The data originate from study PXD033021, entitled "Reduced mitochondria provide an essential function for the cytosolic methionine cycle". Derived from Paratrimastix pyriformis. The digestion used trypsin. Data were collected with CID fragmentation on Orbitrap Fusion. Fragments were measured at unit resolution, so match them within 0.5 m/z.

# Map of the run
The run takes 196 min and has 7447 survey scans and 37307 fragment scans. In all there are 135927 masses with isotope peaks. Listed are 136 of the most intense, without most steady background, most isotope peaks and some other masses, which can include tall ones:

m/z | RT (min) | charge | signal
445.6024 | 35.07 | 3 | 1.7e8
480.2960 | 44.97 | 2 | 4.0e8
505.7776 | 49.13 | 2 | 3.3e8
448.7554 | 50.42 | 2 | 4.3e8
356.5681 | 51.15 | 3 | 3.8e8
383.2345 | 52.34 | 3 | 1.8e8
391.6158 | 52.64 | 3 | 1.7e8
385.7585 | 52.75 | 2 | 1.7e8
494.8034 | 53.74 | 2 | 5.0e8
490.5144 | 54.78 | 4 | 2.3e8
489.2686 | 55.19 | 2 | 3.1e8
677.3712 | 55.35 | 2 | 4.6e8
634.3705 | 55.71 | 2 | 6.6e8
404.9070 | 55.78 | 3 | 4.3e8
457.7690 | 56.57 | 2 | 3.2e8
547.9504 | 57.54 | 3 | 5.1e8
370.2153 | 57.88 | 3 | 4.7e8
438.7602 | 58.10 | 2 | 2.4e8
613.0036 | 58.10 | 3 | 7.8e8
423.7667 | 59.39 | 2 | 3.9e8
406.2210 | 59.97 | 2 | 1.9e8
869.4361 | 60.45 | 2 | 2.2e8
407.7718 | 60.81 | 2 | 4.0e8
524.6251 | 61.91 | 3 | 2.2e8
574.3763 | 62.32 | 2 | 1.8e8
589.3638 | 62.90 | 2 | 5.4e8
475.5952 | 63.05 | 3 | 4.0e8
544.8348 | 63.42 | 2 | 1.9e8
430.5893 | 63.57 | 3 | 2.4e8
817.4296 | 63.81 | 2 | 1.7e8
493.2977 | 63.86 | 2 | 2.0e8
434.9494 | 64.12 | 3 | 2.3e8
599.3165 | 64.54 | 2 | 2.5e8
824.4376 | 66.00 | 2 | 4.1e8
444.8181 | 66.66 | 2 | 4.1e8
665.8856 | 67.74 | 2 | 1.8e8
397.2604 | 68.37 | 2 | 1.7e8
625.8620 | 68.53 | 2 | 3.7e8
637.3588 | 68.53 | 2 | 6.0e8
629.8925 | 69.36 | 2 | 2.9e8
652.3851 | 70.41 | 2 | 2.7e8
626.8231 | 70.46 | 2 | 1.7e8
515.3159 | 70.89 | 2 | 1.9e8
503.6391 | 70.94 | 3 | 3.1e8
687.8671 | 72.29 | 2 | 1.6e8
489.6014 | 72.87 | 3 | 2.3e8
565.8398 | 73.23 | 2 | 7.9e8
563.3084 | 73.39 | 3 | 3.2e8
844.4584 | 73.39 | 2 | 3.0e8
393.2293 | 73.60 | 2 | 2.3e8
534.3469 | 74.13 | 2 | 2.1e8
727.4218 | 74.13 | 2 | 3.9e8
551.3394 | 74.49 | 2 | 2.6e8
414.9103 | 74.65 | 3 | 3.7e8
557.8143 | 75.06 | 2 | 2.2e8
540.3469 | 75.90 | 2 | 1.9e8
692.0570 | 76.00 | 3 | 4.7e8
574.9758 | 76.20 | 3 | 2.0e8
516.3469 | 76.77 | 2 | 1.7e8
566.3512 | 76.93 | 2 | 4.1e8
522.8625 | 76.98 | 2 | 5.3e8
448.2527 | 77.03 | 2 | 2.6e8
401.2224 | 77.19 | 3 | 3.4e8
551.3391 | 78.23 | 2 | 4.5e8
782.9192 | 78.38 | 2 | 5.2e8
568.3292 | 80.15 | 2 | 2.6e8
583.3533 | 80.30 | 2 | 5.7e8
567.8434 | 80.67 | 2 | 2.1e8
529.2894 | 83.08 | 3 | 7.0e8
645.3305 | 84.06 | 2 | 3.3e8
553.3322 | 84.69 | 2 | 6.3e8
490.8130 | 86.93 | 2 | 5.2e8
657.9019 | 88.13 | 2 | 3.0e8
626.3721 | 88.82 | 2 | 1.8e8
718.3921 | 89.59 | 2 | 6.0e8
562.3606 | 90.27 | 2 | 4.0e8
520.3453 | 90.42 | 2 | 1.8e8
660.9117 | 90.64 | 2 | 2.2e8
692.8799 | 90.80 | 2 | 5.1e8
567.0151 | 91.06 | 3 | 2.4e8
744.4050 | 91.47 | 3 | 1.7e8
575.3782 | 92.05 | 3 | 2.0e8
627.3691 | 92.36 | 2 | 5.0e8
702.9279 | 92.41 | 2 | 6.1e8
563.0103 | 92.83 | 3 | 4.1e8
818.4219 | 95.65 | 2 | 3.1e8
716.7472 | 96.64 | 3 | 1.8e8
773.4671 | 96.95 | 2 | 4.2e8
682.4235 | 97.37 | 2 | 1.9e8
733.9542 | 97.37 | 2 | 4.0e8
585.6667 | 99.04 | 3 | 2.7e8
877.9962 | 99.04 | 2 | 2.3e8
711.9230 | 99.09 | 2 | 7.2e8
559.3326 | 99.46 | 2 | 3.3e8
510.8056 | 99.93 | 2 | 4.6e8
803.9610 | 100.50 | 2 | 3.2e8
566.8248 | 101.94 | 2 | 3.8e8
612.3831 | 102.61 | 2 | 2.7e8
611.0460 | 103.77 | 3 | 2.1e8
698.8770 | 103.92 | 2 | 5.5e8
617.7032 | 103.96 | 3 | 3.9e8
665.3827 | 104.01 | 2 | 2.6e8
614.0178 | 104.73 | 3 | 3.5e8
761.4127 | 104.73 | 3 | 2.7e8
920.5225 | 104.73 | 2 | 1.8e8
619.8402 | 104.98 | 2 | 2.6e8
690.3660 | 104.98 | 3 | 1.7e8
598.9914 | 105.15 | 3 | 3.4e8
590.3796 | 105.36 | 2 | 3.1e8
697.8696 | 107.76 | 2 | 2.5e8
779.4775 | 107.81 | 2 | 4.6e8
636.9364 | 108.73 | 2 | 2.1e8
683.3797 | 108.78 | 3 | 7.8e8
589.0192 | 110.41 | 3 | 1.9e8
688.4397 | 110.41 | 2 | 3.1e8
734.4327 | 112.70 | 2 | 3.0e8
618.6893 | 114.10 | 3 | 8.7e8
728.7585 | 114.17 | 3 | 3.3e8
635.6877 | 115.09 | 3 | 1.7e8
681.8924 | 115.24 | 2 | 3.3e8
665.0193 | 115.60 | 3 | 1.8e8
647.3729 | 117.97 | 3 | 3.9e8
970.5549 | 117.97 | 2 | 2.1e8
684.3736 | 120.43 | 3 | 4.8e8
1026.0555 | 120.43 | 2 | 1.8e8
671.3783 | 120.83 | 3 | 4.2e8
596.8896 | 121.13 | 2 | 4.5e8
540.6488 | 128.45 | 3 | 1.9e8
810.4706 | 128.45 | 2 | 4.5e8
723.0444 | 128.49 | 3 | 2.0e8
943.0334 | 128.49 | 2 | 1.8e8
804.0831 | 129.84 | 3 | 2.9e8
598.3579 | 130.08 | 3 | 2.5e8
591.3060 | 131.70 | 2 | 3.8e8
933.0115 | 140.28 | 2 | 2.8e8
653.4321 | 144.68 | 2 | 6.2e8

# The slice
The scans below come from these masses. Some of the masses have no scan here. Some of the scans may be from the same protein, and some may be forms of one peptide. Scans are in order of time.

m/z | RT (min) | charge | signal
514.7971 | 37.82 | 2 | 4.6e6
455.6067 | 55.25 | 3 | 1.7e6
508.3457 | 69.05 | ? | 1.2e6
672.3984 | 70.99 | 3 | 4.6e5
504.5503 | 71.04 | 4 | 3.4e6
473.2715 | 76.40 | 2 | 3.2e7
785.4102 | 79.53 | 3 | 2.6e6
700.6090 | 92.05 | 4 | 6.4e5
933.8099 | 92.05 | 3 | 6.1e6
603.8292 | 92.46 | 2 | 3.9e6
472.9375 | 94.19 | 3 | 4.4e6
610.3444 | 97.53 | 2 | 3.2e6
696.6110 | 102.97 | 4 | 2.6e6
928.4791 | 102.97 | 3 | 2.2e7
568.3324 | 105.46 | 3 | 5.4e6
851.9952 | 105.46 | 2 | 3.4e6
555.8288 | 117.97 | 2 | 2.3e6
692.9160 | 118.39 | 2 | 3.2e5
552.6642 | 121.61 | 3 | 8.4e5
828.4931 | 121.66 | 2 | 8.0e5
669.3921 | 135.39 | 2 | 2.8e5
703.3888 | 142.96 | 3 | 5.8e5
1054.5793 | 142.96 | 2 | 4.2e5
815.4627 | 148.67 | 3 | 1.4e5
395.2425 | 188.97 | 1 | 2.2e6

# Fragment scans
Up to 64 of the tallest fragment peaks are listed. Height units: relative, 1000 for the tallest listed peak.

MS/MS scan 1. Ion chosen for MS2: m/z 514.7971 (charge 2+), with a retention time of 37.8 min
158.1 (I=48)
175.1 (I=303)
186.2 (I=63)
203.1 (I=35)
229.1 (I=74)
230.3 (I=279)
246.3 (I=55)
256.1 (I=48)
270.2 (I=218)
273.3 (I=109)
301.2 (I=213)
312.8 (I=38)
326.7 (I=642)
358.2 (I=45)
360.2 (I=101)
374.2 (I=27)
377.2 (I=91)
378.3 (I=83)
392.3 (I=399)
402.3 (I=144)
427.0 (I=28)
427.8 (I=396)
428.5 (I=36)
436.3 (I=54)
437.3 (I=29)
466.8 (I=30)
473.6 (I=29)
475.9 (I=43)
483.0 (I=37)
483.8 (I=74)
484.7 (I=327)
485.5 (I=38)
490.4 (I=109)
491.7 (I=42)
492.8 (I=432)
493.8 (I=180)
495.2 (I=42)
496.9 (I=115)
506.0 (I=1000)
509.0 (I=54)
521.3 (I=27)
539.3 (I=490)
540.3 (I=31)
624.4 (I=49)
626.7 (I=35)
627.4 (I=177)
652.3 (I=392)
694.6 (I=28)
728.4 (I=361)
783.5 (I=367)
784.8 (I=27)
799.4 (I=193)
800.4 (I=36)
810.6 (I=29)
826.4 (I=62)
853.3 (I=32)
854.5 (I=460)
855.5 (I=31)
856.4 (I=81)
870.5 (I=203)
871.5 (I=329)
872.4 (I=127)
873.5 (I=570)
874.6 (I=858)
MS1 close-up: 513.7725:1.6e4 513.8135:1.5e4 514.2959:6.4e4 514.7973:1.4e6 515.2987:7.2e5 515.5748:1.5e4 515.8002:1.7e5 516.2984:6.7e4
Sequence: (tmt)-ATHLMAR
Confidence: 99%
Protein: 40S ribosomal protein S17-B (PAPYR_7054, A0ABQ8UDV4)
Matched peaks:
mz,ion
175.1,y1
246.3,y2
377.2,y3
490.4,y4
627.4,y5
728.4,y6
301.2,b1
402.3,b2
539.3,b3
652.3,b4
326.7,b4++
783.5,b5
392.3,b5++
854.5,b6
427.8,b6++
158.1,y1-NH3
229.1,y2-NH3
360.2,y3-NH3
521.3,b3-H2O
273.3,a1
374.2,a2
624.4,a4
506.0,precursor-H2O++
540.3,b3 isotope
855.5,b6 isotope

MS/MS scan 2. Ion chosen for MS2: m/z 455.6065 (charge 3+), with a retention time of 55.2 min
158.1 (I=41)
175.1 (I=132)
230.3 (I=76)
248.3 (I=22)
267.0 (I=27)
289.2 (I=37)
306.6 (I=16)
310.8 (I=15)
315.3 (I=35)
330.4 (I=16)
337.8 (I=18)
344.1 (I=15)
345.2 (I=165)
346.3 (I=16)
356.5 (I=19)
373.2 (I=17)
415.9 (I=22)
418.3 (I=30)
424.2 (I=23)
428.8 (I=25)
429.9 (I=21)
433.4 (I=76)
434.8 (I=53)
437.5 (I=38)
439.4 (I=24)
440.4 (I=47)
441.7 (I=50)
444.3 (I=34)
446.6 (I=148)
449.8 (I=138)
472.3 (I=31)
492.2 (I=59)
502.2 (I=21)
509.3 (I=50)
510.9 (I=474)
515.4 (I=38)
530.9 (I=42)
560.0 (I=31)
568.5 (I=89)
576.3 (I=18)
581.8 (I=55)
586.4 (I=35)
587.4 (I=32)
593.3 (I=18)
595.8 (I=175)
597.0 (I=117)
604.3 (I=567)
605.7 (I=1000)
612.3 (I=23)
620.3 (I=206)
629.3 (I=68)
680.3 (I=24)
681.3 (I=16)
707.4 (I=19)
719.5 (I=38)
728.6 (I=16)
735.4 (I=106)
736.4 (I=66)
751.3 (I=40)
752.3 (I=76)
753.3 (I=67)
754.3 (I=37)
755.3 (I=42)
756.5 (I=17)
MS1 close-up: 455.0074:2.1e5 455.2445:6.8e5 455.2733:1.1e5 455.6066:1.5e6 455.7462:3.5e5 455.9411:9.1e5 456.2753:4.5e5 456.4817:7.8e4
Sequence: (tmt)-DFQVNK(tmt)R
Confidence: 99%
Protein: 40S ribosomal protein S17-B (PAPYR_7054, A0ABQ8UDV4)
Matched peaks:
mz,ion
175.1,y1
437.5,y5++
510.9,y6++
345.2,b1
492.2,b2
620.3,b3
719.5,b4
595.8,b6++
449.8,precursor-H2O+++

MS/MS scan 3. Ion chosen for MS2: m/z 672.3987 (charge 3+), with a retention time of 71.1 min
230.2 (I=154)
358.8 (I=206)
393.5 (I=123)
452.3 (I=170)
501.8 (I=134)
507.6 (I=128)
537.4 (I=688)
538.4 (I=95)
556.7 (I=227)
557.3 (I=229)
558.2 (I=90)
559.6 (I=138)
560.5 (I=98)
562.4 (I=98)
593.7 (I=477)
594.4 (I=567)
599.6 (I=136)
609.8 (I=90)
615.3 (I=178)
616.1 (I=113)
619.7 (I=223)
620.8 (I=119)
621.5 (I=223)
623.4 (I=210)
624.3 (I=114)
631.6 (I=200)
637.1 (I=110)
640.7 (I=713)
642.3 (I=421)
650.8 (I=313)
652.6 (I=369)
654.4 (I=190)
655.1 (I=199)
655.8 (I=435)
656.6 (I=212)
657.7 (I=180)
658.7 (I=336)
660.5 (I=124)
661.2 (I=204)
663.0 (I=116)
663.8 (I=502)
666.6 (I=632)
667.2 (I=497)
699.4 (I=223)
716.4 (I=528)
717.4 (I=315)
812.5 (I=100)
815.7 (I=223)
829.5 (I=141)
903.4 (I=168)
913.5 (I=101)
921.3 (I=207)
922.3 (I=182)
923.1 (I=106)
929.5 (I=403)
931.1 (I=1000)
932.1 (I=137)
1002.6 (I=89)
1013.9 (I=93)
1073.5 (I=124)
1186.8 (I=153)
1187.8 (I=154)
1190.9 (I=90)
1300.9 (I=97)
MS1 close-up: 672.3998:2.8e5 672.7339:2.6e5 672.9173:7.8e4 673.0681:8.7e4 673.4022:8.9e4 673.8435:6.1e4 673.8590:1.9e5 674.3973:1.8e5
Sequence: (tmt)-RVC(cam)EEVAIIPSK(tmt)R
Confidence: 99%
Protein: 40S ribosomal protein S17-B (PAPYR_7054, A0ABQ8UDV4)
Matched peaks:
mz,ion
716.4,y4
358.8,y4++
829.5,y5
507.6,y7++
557.3,y8++
621.5,y9++
815.7,y12++
903.4,b5
1002.6,b6
501.8,b6++
1073.5,b7
537.4,b7++
1186.8,b8
593.7,b8++
650.8,b9++
921.3,b12++
812.5,y5-NH3
666.6,precursor-H2O+++
717.4,y4 isotope

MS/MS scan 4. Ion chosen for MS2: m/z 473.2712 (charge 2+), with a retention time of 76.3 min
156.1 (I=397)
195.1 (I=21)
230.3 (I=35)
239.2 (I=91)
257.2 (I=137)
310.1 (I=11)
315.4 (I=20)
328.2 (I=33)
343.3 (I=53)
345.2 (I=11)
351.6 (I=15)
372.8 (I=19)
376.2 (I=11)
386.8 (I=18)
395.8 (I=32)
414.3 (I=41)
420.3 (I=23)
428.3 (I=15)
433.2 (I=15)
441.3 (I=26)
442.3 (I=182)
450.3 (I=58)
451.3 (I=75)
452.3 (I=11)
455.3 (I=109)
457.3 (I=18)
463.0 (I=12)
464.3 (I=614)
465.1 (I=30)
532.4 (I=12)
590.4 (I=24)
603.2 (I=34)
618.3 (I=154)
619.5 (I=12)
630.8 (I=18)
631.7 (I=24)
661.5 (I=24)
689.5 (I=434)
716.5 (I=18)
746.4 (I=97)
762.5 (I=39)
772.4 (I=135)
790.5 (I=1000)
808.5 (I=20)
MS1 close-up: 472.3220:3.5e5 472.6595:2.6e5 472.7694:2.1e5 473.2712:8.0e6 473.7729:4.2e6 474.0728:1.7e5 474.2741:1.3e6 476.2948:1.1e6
Sequence: (tmt)-IAGFATH
Confidence: 98%
Protein: 40S ribosomal protein S17-B (PAPYR_7054, A0ABQ8UDV4)
Matched peaks:
mz,ion
156.1,y1
257.2,y2
328.2,y3
343.3,b1
414.3,b2
618.3,b4
689.5,b5
790.5,b6
239.2,y2-H2O
772.4,b6-H2O
590.4,a4
661.5,a5
762.5,a6
464.3,precursor-H2O++
619.5,b4 isotope

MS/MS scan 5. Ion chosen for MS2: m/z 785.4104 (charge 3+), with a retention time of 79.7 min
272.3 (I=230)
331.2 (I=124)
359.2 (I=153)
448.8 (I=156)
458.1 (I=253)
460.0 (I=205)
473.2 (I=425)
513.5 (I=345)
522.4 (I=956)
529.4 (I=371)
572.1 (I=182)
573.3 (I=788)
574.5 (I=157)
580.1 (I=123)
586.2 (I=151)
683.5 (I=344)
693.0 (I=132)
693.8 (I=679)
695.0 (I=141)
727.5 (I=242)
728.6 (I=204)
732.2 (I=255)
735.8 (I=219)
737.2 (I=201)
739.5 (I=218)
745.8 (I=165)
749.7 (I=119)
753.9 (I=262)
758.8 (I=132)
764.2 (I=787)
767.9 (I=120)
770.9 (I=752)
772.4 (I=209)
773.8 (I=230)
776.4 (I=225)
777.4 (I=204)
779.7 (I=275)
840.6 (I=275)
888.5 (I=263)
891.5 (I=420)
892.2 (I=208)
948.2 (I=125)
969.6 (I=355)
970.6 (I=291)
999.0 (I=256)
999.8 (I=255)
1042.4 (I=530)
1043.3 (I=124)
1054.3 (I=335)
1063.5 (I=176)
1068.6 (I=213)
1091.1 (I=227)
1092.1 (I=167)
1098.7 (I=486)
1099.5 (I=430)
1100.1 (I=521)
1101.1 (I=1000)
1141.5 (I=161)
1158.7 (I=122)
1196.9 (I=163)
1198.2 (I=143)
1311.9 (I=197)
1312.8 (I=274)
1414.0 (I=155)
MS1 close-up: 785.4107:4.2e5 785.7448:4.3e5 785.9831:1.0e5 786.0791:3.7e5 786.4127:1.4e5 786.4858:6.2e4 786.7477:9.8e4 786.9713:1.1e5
Sequence: (tmt)-ETLPGLEVQDEQQETRPR
Confidence: 99%
Protein: 40S ribosomal protein S17-B (PAPYR_7054, A0ABQ8UDV4)
Matched peaks:
mz,ion
272.3,y2
529.4,y4
458.1,y7++
522.4,y8++
1158.7,y9
580.1,y9++
693.8,y11++
891.5,y15++
948.2,y16++
999.0,y17++
359.2,b1
573.3,b3
727.5,b5
840.6,b6
969.6,b7
1068.6,b8
1196.9,b9
1311.9,b10
1042.4,b16++
331.2,a1
779.7,precursor-H2O+++
574.5,b3 isotope

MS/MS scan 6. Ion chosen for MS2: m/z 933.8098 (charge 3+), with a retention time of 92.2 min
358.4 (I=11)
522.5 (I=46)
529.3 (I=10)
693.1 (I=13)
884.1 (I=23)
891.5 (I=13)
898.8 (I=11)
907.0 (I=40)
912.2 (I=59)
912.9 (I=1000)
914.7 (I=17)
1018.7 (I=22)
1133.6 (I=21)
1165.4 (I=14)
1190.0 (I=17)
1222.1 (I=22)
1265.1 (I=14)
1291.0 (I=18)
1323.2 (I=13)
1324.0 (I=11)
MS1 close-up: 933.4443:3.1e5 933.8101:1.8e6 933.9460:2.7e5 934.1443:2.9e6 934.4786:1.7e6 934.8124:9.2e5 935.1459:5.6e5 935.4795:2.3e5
Sequence: (tmt)-QLGM(ox)ETLPGLEVQDEQQETRPR
Confidence: 90%
Protein: 40S ribosomal protein S17-B (PAPYR_7054, A0ABQ8UDV4)
Matched peaks:
mz,ion
522.5,y8++
1222.1,y21++
358.4,b1
1018.7,b7

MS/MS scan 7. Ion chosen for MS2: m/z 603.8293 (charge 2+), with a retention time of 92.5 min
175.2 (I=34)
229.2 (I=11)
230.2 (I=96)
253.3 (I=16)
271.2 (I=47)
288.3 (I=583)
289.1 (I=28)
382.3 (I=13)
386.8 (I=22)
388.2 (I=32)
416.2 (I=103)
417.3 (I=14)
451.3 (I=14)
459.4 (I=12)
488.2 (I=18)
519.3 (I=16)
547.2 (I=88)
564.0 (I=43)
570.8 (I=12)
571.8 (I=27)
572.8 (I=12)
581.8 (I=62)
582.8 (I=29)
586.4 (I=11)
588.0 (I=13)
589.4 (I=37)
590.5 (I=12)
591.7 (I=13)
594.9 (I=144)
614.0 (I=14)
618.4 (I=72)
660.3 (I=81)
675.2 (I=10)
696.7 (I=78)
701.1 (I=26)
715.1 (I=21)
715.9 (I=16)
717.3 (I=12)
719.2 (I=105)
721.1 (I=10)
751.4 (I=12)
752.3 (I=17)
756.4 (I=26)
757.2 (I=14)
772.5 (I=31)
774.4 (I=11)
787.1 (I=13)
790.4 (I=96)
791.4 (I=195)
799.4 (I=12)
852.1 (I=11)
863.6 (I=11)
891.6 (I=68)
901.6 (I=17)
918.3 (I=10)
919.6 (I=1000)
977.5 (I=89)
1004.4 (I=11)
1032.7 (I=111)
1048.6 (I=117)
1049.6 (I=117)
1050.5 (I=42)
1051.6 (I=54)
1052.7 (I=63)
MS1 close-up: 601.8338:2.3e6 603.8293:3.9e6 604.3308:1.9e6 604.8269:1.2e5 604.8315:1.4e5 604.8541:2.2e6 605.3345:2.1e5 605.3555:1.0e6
Sequence: (tmt)-WMATAELR
Confidence: 99%
Protein: Carbohydrate-binding family 6 protein (PAPYR_5416, A0ABQ8UME9)
Matched peaks:
mz,ion
175.2,y1
288.3,y2
589.4,y5
660.3,y6
791.4,y7
416.2,b1
547.2,b2
618.4,b3
719.2,b4
790.4,b5
919.6,b6
1032.7,b7
271.2,y2-NH3
772.5,b5-H2O
388.2,a1
891.6,a6
594.9,precursor-H2O++
590.5,y5 isotope

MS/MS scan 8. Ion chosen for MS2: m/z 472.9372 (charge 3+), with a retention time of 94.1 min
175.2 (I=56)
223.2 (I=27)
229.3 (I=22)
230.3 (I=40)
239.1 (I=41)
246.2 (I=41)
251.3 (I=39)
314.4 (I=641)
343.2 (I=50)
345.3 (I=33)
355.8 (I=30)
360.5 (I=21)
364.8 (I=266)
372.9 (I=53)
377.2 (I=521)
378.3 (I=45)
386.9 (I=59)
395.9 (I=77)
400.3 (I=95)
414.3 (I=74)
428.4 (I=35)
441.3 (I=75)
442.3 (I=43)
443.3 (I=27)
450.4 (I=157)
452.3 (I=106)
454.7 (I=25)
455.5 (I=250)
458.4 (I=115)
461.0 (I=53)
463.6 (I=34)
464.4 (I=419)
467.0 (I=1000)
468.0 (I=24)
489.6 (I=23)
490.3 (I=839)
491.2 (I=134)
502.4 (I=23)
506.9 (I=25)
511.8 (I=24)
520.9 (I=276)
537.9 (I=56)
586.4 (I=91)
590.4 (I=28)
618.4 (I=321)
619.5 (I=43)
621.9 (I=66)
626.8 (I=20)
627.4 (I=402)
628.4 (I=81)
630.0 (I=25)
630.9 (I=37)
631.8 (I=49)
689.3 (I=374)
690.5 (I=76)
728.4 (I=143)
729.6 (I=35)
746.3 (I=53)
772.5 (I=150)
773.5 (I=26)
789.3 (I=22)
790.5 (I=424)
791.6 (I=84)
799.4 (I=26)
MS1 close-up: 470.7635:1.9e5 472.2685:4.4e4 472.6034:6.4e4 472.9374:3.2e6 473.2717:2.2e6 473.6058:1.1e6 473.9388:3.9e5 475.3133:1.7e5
Against scan 1, the neutral mass is about 388.21 Da heavier. Recurring here: scan 1's y1, y2, y3, y4, y5 and y6. Shifted by that mass, divided by the ion's charge: that scan's b1 to 689.3 (b5 here), b2 to 790.5 (b6 here), b4++ to 520.9 (b8++ here), b5++ to 586.4 (b9++ here), b6++ to 621.9 (b10++ here).
Sequence: (tmt)-IAGFATHLMAR
Confidence: 99%
Protein: 40S ribosomal protein S17-B (PAPYR_7054, A0ABQ8UDV4)
Matched peaks:
mz,ion
175.2,y1
246.2,y2
377.2,y3
490.3,y4
627.4,y5
314.4,y5++
728.4,y6
364.8,y6++
799.4,y7
400.3,y7++
502.4,y9++
537.9,y10++
343.2,b1
414.3,b2
618.4,b4
689.3,b5
790.5,b6
464.4,b7++
520.9,b8++
586.4,b9++
621.9,b10++
772.5,b6-H2O
455.5,b7-H2O++
467.0,precursor-H2O+++
378.3,y3 isotope
491.2,y4 isotope
619.5,b4 isotope
628.4,y5 isotope
690.5,b5 isotope
729.6,y6 isotope
773.5,b6-H2O isotope
791.6,b6 isotope

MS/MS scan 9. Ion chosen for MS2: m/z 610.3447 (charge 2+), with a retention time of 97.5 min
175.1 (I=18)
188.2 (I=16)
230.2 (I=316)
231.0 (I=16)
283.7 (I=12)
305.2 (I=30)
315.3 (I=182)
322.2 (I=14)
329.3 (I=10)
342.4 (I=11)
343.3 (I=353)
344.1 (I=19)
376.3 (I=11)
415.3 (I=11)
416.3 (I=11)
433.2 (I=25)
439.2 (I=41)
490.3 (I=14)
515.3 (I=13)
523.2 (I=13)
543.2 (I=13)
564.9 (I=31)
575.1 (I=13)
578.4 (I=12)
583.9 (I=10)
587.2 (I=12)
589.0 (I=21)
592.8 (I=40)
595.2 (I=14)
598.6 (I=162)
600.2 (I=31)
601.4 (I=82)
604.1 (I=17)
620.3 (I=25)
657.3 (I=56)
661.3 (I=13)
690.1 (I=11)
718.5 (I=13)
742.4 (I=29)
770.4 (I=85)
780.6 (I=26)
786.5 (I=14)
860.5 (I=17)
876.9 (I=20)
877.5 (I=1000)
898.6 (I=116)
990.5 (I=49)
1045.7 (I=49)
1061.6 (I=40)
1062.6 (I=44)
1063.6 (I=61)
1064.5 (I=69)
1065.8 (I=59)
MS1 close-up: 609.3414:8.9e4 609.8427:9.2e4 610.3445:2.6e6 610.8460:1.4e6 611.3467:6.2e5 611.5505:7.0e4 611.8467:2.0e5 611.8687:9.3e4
Sequence: (tmt)-LPC(cam)GIQFR
Confidence: 99%
Protein: Uncharacterized protein (PAPYR_9237, A0ABQ8U8W0)
Matched peaks:
mz,ion
620.3,y5
780.6,y6
877.5,y7
439.2,y7++
343.3,b1
600.2,b3
657.3,b4
770.4,b5
898.6,b6
1045.7,b7
305.2,y2-NH3
433.2,y3-NH3
315.3,a1
601.4,precursor-H2O++

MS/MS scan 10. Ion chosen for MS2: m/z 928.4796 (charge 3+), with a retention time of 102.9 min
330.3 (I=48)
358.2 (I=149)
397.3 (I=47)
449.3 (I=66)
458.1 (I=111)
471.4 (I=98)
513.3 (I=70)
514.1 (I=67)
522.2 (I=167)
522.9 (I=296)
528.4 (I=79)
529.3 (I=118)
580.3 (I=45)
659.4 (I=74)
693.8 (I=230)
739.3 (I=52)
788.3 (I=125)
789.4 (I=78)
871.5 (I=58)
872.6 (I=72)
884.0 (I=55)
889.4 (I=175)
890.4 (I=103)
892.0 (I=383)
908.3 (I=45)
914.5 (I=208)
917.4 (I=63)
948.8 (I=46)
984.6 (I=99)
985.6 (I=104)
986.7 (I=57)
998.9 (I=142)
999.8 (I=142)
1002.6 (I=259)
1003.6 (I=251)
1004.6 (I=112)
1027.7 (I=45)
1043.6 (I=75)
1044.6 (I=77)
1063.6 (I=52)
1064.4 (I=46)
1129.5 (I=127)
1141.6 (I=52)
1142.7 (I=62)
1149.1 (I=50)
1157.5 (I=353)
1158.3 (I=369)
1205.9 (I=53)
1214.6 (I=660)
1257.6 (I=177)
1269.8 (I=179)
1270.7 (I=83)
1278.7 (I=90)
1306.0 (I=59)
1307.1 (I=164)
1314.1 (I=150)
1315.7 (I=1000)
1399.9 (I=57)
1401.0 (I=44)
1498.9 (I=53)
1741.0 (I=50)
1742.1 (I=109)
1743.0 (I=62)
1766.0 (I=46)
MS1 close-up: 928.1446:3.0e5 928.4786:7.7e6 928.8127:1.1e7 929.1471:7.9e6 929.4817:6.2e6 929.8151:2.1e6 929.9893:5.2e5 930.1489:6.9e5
Relative to scan 6, this peptide measures about 15.99 Da lighter. The peaks in common include scan 6's b1 and y8++. Shifted by that mass: scan 6's b7 to 1002.6.
Sequence: (tmt)-QLGMETLPGLEVQDEQQETRPR
Confidence: 99%
Protein: 40S ribosomal protein S17-B (PAPYR_7054, A0ABQ8UDV4)
Matched peaks:
mz,ion
529.3,y4
914.5,y7
458.1,y7++
1043.6,y8
522.2,y8++
1158.3,y9
693.8,y11++
998.9,y17++
1157.5,y20++
358.2,b1
471.4,b2
528.4,b3
659.4,b4
788.3,b5
889.4,b6
1002.6,b7
1269.8,b10
1741.0,b14
1141.6,y9-NH3
984.6,b7-H2O
985.6,b7-NH3
789.4,b5 isotope
890.4,b6 isotope
986.7,b7-NH3 isotope
1270.7,b10 isotope

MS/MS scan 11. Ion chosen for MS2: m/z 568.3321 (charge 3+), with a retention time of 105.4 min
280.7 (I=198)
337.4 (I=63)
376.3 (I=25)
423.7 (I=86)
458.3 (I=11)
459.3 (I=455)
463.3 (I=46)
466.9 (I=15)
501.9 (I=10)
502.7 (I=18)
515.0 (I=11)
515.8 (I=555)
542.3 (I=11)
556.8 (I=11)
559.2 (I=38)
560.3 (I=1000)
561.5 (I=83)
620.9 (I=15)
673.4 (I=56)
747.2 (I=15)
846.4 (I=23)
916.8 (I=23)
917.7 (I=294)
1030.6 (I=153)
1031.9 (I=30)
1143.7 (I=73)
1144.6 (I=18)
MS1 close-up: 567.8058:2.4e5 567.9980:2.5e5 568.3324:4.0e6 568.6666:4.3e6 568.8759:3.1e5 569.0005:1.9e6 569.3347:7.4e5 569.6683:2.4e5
Sequence: (tmt)-VC(cam)EEVAIIPSK(tmt)
Confidence: 99%
Protein: 40S ribosomal protein S17-B (PAPYR_7054, A0ABQ8UDV4)
Matched peaks:
mz,ion
376.3,y1
463.3,y2
560.3,y3
280.7,y3++
673.4,y4
337.4,y4++
846.4,b5
423.7,b5++
917.7,b6
459.3,b6++
1030.6,b7
515.8,b7++
1143.7,b8
561.5,y3 isotope
1144.6,b8 isotope

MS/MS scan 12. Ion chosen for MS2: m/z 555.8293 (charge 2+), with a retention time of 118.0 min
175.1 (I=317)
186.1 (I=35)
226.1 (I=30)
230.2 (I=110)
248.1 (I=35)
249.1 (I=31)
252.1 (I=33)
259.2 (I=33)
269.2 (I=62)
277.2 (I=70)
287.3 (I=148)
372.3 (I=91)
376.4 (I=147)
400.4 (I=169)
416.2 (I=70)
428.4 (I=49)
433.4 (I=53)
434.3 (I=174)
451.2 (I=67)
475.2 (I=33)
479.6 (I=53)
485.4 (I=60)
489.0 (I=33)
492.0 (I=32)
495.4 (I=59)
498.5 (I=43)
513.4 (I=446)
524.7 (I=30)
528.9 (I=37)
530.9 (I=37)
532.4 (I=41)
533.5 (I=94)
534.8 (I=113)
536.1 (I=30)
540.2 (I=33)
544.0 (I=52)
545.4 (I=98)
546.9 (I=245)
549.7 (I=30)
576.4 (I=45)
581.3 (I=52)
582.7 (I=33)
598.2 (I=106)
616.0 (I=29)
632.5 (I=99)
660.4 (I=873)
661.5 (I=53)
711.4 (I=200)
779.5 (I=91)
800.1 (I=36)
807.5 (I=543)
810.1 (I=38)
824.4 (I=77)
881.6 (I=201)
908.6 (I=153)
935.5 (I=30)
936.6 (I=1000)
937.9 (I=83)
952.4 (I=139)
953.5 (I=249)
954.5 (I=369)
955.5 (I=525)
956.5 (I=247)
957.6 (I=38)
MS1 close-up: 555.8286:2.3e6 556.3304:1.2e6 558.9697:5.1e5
Sequence: (tmt)-GLLFFER
Confidence: 95%
Protein: Histidine kinase (PAPYR_3615, A0ABQ8UM18)
Matched peaks:
mz,ion
175.1,y1
451.2,y3
598.2,y4
711.4,y5
824.4,y6
287.3,b1
400.4,b2
513.4,b3
660.4,b4
807.5,b5
936.6,b6
434.3,y3-NH3
581.3,y4-NH3
495.4,b3-H2O
259.2,a1
372.3,a2
485.4,a3
779.5,a5
546.9,precursor-H2O++
661.5,b4 isotope

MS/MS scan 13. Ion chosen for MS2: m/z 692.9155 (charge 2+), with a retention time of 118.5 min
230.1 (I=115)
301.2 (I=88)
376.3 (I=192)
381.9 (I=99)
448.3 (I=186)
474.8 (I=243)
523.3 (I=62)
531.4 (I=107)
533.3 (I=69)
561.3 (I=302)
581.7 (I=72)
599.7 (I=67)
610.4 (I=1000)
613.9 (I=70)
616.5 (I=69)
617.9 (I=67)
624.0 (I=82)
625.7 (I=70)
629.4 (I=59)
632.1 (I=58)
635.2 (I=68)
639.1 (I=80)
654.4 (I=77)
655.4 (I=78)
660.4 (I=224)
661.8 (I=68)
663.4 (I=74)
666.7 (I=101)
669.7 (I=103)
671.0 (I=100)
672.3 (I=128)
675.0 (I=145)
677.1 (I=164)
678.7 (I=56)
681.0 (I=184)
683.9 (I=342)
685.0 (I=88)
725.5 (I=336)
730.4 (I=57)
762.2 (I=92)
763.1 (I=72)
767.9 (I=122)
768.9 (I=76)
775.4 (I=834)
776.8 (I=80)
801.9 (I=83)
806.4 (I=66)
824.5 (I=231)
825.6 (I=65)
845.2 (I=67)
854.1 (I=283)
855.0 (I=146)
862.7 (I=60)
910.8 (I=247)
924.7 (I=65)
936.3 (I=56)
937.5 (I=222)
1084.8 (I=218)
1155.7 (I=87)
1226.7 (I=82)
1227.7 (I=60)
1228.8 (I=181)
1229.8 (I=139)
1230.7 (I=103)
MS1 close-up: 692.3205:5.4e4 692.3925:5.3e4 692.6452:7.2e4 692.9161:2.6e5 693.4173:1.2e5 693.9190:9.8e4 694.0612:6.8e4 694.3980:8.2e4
Sequence: (tmt)-AFLVDSFK(tmt)
Confidence: 99%
Protein: Histidine kinase (PAPYR_3615, A0ABQ8UM18)
Matched peaks:
mz,ion
376.3,y1
523.3,y2
610.4,y3
725.5,y4
824.5,y5
937.5,y6
1084.8,y7
301.2,b1
448.3,b2
561.3,b3
660.4,b4
775.4,b5
806.4,y5-H2O
533.3,a3
683.9,precursor-H2O++
825.6,y5 isotope

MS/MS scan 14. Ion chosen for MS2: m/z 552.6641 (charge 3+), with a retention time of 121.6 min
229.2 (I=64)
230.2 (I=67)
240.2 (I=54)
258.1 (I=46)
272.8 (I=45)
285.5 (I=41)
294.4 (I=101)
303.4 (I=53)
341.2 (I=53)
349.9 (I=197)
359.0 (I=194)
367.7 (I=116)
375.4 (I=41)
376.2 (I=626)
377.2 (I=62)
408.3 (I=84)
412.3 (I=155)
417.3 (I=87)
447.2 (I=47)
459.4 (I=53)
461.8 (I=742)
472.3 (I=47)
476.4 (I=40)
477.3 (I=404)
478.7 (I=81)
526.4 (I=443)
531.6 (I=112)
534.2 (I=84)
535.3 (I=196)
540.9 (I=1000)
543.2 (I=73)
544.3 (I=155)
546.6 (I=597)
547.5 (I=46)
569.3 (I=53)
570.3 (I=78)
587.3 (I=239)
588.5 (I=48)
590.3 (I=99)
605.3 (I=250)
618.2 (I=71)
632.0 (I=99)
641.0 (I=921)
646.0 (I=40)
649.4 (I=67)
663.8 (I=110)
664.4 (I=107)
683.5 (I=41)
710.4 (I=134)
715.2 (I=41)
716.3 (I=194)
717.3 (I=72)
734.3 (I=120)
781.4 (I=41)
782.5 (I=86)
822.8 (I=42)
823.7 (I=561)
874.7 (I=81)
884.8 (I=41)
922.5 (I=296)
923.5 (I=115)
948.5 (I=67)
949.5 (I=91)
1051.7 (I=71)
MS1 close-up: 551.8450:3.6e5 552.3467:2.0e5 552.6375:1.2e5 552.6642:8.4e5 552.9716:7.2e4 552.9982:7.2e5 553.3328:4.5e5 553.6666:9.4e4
Sequence: (tmt)-VYFALVEQTK(tmt)
Confidence: 99%
Protein: Uncharacterized protein (PAPYR_9237, A0ABQ8U8W0)
Matched peaks:
mz,ion
376.2,y1
477.3,y2
605.3,y3
734.3,y4
367.7,y4++
417.3,y5++
664.4,y9++
710.4,b4
412.3,b5++
922.5,b6
461.8,b6++
1051.7,b7
526.4,b7++
590.3,b8++
641.0,b9++
587.3,y3-H2O
716.3,y4-H2O
408.3,y5-H2O++
632.0,b9-H2O++
546.6,precursor-H2O+++
377.2,y1 isotope
588.5,y3-H2O isotope
923.5,b6 isotope

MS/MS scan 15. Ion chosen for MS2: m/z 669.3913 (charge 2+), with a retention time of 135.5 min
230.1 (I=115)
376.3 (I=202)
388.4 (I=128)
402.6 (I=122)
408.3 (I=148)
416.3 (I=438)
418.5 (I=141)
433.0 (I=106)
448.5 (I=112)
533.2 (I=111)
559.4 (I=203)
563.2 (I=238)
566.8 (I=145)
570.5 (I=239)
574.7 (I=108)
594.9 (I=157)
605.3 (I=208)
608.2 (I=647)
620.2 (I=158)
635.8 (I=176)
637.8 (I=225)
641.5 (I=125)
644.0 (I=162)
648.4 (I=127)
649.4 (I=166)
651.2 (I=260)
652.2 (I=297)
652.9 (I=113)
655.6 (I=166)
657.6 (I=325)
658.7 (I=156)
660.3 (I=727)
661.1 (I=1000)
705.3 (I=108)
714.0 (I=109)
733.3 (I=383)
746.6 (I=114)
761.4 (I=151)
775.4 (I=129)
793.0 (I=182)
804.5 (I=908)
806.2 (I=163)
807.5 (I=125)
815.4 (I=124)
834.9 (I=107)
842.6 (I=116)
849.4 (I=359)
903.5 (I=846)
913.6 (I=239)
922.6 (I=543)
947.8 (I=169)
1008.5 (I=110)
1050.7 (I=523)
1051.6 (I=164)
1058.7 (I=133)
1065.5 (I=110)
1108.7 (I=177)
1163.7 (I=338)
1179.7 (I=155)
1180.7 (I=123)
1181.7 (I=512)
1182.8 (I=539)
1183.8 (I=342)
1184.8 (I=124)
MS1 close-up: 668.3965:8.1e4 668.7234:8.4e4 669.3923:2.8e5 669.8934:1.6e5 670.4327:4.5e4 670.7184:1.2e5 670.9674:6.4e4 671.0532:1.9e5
Sequence: (tmt)-GEFGLAVFLR
Confidence: 98%
Protein: Histidine kinase (PAPYR_3615, A0ABQ8UM18)
Matched peaks:
mz,ion
605.3,y5
775.4,y7
922.6,y8
416.3,b2
563.2,b3
620.2,b4
733.3,b5
804.5,b6
903.5,b7
1050.7,b8
1163.7,b9
388.4,y7++ or a2
660.3,precursor-H2O++

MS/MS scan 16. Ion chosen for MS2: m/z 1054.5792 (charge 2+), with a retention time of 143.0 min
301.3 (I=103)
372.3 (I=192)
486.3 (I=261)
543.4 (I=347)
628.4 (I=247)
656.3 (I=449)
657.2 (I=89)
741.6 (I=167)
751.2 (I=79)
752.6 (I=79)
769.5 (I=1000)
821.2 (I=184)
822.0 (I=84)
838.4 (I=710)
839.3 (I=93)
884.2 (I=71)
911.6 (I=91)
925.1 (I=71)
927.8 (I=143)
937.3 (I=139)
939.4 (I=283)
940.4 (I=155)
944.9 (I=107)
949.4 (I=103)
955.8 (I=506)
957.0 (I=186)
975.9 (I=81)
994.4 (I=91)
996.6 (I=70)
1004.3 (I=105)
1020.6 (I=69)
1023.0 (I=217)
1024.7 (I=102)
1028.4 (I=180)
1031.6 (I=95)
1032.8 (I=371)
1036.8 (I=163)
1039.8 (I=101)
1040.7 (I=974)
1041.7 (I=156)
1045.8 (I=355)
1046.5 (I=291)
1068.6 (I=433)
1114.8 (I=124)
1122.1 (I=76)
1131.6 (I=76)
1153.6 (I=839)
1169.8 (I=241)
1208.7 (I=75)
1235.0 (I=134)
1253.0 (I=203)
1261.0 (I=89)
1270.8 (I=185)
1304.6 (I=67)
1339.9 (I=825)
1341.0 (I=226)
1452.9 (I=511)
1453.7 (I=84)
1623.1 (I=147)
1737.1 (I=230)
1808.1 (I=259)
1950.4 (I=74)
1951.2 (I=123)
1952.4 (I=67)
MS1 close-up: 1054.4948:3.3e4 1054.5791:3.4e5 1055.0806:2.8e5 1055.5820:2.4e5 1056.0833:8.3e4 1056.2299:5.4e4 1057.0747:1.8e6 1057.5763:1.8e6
Sequence: (tmt)-AANGLLWITTPAGGYFAR
Confidence: 99%
Protein: Carbohydrate-binding family 6 protein (PAPYR_5416, A0ABQ8UME9)
Matched peaks:
mz,ion
838.4,y8
939.4,y9
1040.7,y10
1153.6,y11
1339.9,y12
1452.9,y13
1623.1,y15
1737.1,y16
1808.1,y17
301.3,b1
372.3,b2
486.3,b3
543.4,b4
656.3,b5
769.5,b6
955.8,b7
1068.6,b8
1169.8,b9
1270.8,b10
752.6,b6-NH3
1253.0,b10-H2O
628.4,a5
927.8,a7
741.6,y7 or a6
1045.8,precursor-H2O++
657.2,b5 isotope
839.3,y8 isotope
940.4,y9 isotope
1041.7,y10 isotope
1341.0,y12 isotope
1453.7,y13 isotope

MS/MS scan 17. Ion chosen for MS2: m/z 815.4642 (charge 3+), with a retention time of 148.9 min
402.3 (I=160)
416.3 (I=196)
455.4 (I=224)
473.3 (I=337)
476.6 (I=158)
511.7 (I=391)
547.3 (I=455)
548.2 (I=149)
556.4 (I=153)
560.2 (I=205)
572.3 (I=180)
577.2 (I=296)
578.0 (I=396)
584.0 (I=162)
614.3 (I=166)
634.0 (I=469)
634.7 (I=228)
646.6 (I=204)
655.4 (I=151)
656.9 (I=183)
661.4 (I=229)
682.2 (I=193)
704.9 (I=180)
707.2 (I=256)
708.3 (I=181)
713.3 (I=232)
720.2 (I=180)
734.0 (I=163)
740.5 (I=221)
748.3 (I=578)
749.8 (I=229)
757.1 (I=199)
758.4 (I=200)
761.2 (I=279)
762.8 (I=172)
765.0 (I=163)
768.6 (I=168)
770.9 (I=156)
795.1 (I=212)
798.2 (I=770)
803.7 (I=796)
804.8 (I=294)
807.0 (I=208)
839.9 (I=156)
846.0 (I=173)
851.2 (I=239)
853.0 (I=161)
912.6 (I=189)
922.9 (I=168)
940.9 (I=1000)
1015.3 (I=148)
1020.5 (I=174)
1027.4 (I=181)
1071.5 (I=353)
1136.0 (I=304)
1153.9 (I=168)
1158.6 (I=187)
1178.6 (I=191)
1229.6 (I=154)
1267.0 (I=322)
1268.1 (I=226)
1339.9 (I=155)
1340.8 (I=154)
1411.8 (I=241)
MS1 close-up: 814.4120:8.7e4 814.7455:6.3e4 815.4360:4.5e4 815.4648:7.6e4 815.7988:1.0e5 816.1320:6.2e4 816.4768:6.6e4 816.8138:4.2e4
Sequence: (tmt)-GVAVVGQSLLIGTSDGTLMQLR
Confidence: 90%
Protein: Uncharacterized protein (PAPYR_9237, A0ABQ8U8W0)
Matched peaks:
mz,ion
416.3,y3
547.3,y4
761.2,y6
1020.5,y9
1178.6,y11
646.6,y12++
556.4,b4
655.4,b5
1153.9,b10
1267.0,b11
634.0,b11++
1015.3,b19++
1136.0,b21++
940.9,b18-H2O++
548.2,y4 isotope
1268.1,b11 isotope

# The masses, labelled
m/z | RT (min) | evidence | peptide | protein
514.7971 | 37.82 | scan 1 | (tmt)-ATHLMAR | 40S ribosomal protein S17-B (A0ABQ8UDV4)
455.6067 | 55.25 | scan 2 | (tmt)-DFQVNK(tmt)R | 40S ribosomal protein S17-B (A0ABQ8UDV4)
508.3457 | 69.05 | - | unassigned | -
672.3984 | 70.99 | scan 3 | (tmt)-RVC(cam)EEVAIIPSK(tmt)R | 40S ribosomal protein S17-B (A0ABQ8UDV4)
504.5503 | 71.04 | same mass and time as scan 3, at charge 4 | (tmt)-RVC(cam)EEVAIIPSK(tmt)R | 40S ribosomal protein S17-B (A0ABQ8UDV4)
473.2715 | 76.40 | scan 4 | (tmt)-IAGFATH | 40S ribosomal protein S17-B (A0ABQ8UDV4)
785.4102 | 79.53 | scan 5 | (tmt)-ETLPGLEVQDEQQETRPR | 40S ribosomal protein S17-B (A0ABQ8UDV4)
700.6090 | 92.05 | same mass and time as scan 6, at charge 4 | (tmt)-QLGM(ox)ETLPGLEVQDEQQETRPR | 40S ribosomal protein S17-B (A0ABQ8UDV4)
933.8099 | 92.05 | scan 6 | (tmt)-QLGM(ox)ETLPGLEVQDEQQETRPR | 40S ribosomal protein S17-B (A0ABQ8UDV4)
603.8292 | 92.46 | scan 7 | (tmt)-WMATAELR | Carbohydrate-binding family 6 protein (A0ABQ8UME9)
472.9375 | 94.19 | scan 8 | (tmt)-IAGFATHLMAR | 40S ribosomal protein S17-B (A0ABQ8UDV4)
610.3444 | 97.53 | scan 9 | (tmt)-LPC(cam)GIQFR | Uncharacterized protein (A0ABQ8U8W0)
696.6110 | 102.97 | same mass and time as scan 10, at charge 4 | (tmt)-QLGMETLPGLEVQDEQQETRPR | 40S ribosomal protein S17-B (A0ABQ8UDV4)
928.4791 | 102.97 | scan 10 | (tmt)-QLGMETLPGLEVQDEQQETRPR | 40S ribosomal protein S17-B (A0ABQ8UDV4)
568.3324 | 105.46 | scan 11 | (tmt)-VC(cam)EEVAIIPSK(tmt) | 40S ribosomal protein S17-B (A0ABQ8UDV4)
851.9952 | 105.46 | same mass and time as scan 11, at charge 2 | (tmt)-VC(cam)EEVAIIPSK(tmt) | 40S ribosomal protein S17-B (A0ABQ8UDV4)
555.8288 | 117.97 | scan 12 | (tmt)-GLLFFER | Histidine kinase (A0ABQ8UM18)
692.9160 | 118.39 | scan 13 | (tmt)-AFLVDSFK(tmt) | Histidine kinase (A0ABQ8UM18)
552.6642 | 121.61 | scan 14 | (tmt)-VYFALVEQTK(tmt) | Uncharacterized protein (A0ABQ8U8W0)
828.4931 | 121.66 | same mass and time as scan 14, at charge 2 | (tmt)-VYFALVEQTK(tmt) | Uncharacterized protein (A0ABQ8U8W0)
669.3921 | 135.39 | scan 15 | (tmt)-GEFGLAVFLR | Histidine kinase (A0ABQ8UM18)
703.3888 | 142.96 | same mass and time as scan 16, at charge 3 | (tmt)-AANGLLWITTPAGGYFAR | Carbohydrate-binding family 6 protein (A0ABQ8UME9)
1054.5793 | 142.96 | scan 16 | (tmt)-AANGLLWITTPAGGYFAR | Carbohydrate-binding family 6 protein (A0ABQ8UME9)
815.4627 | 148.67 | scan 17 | (tmt)-GVAVVGQSLLIGTSDGTLMQLR | Uncharacterized protein (A0ABQ8U8W0)
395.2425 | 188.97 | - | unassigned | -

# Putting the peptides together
- Scans 1, 2, 3, 4, 5, 6, 8, 10 and 11: 8 peptides of 40S ribosomal protein S17-B (PAPYR_7054, A0ABQ8UDV4). These scans cover residues 229-247, 252-262 and 310-331 of its 353 residues.
- Scans 7 and 16: 2 peptides of Carbohydrate-binding family 6 protein (PAPYR_5416, A0ABQ8UME9). These scans cover residues 392-399 and 641-658 of its 839 residues.
- Scans 9, 14 and 17: 3 peptides of Uncharacterized protein (PAPYR_9237, A0ABQ8U8W0). These scans cover residues 95-104, 113-134 and 307-314 of its 343 residues.
- Scans 12, 13 and 15: 3 peptides of Histidine kinase (PAPYR_3615, A0ABQ8UM18). These scans cover residues 376-385, 401-408 and 448-454 of its 1220 residues.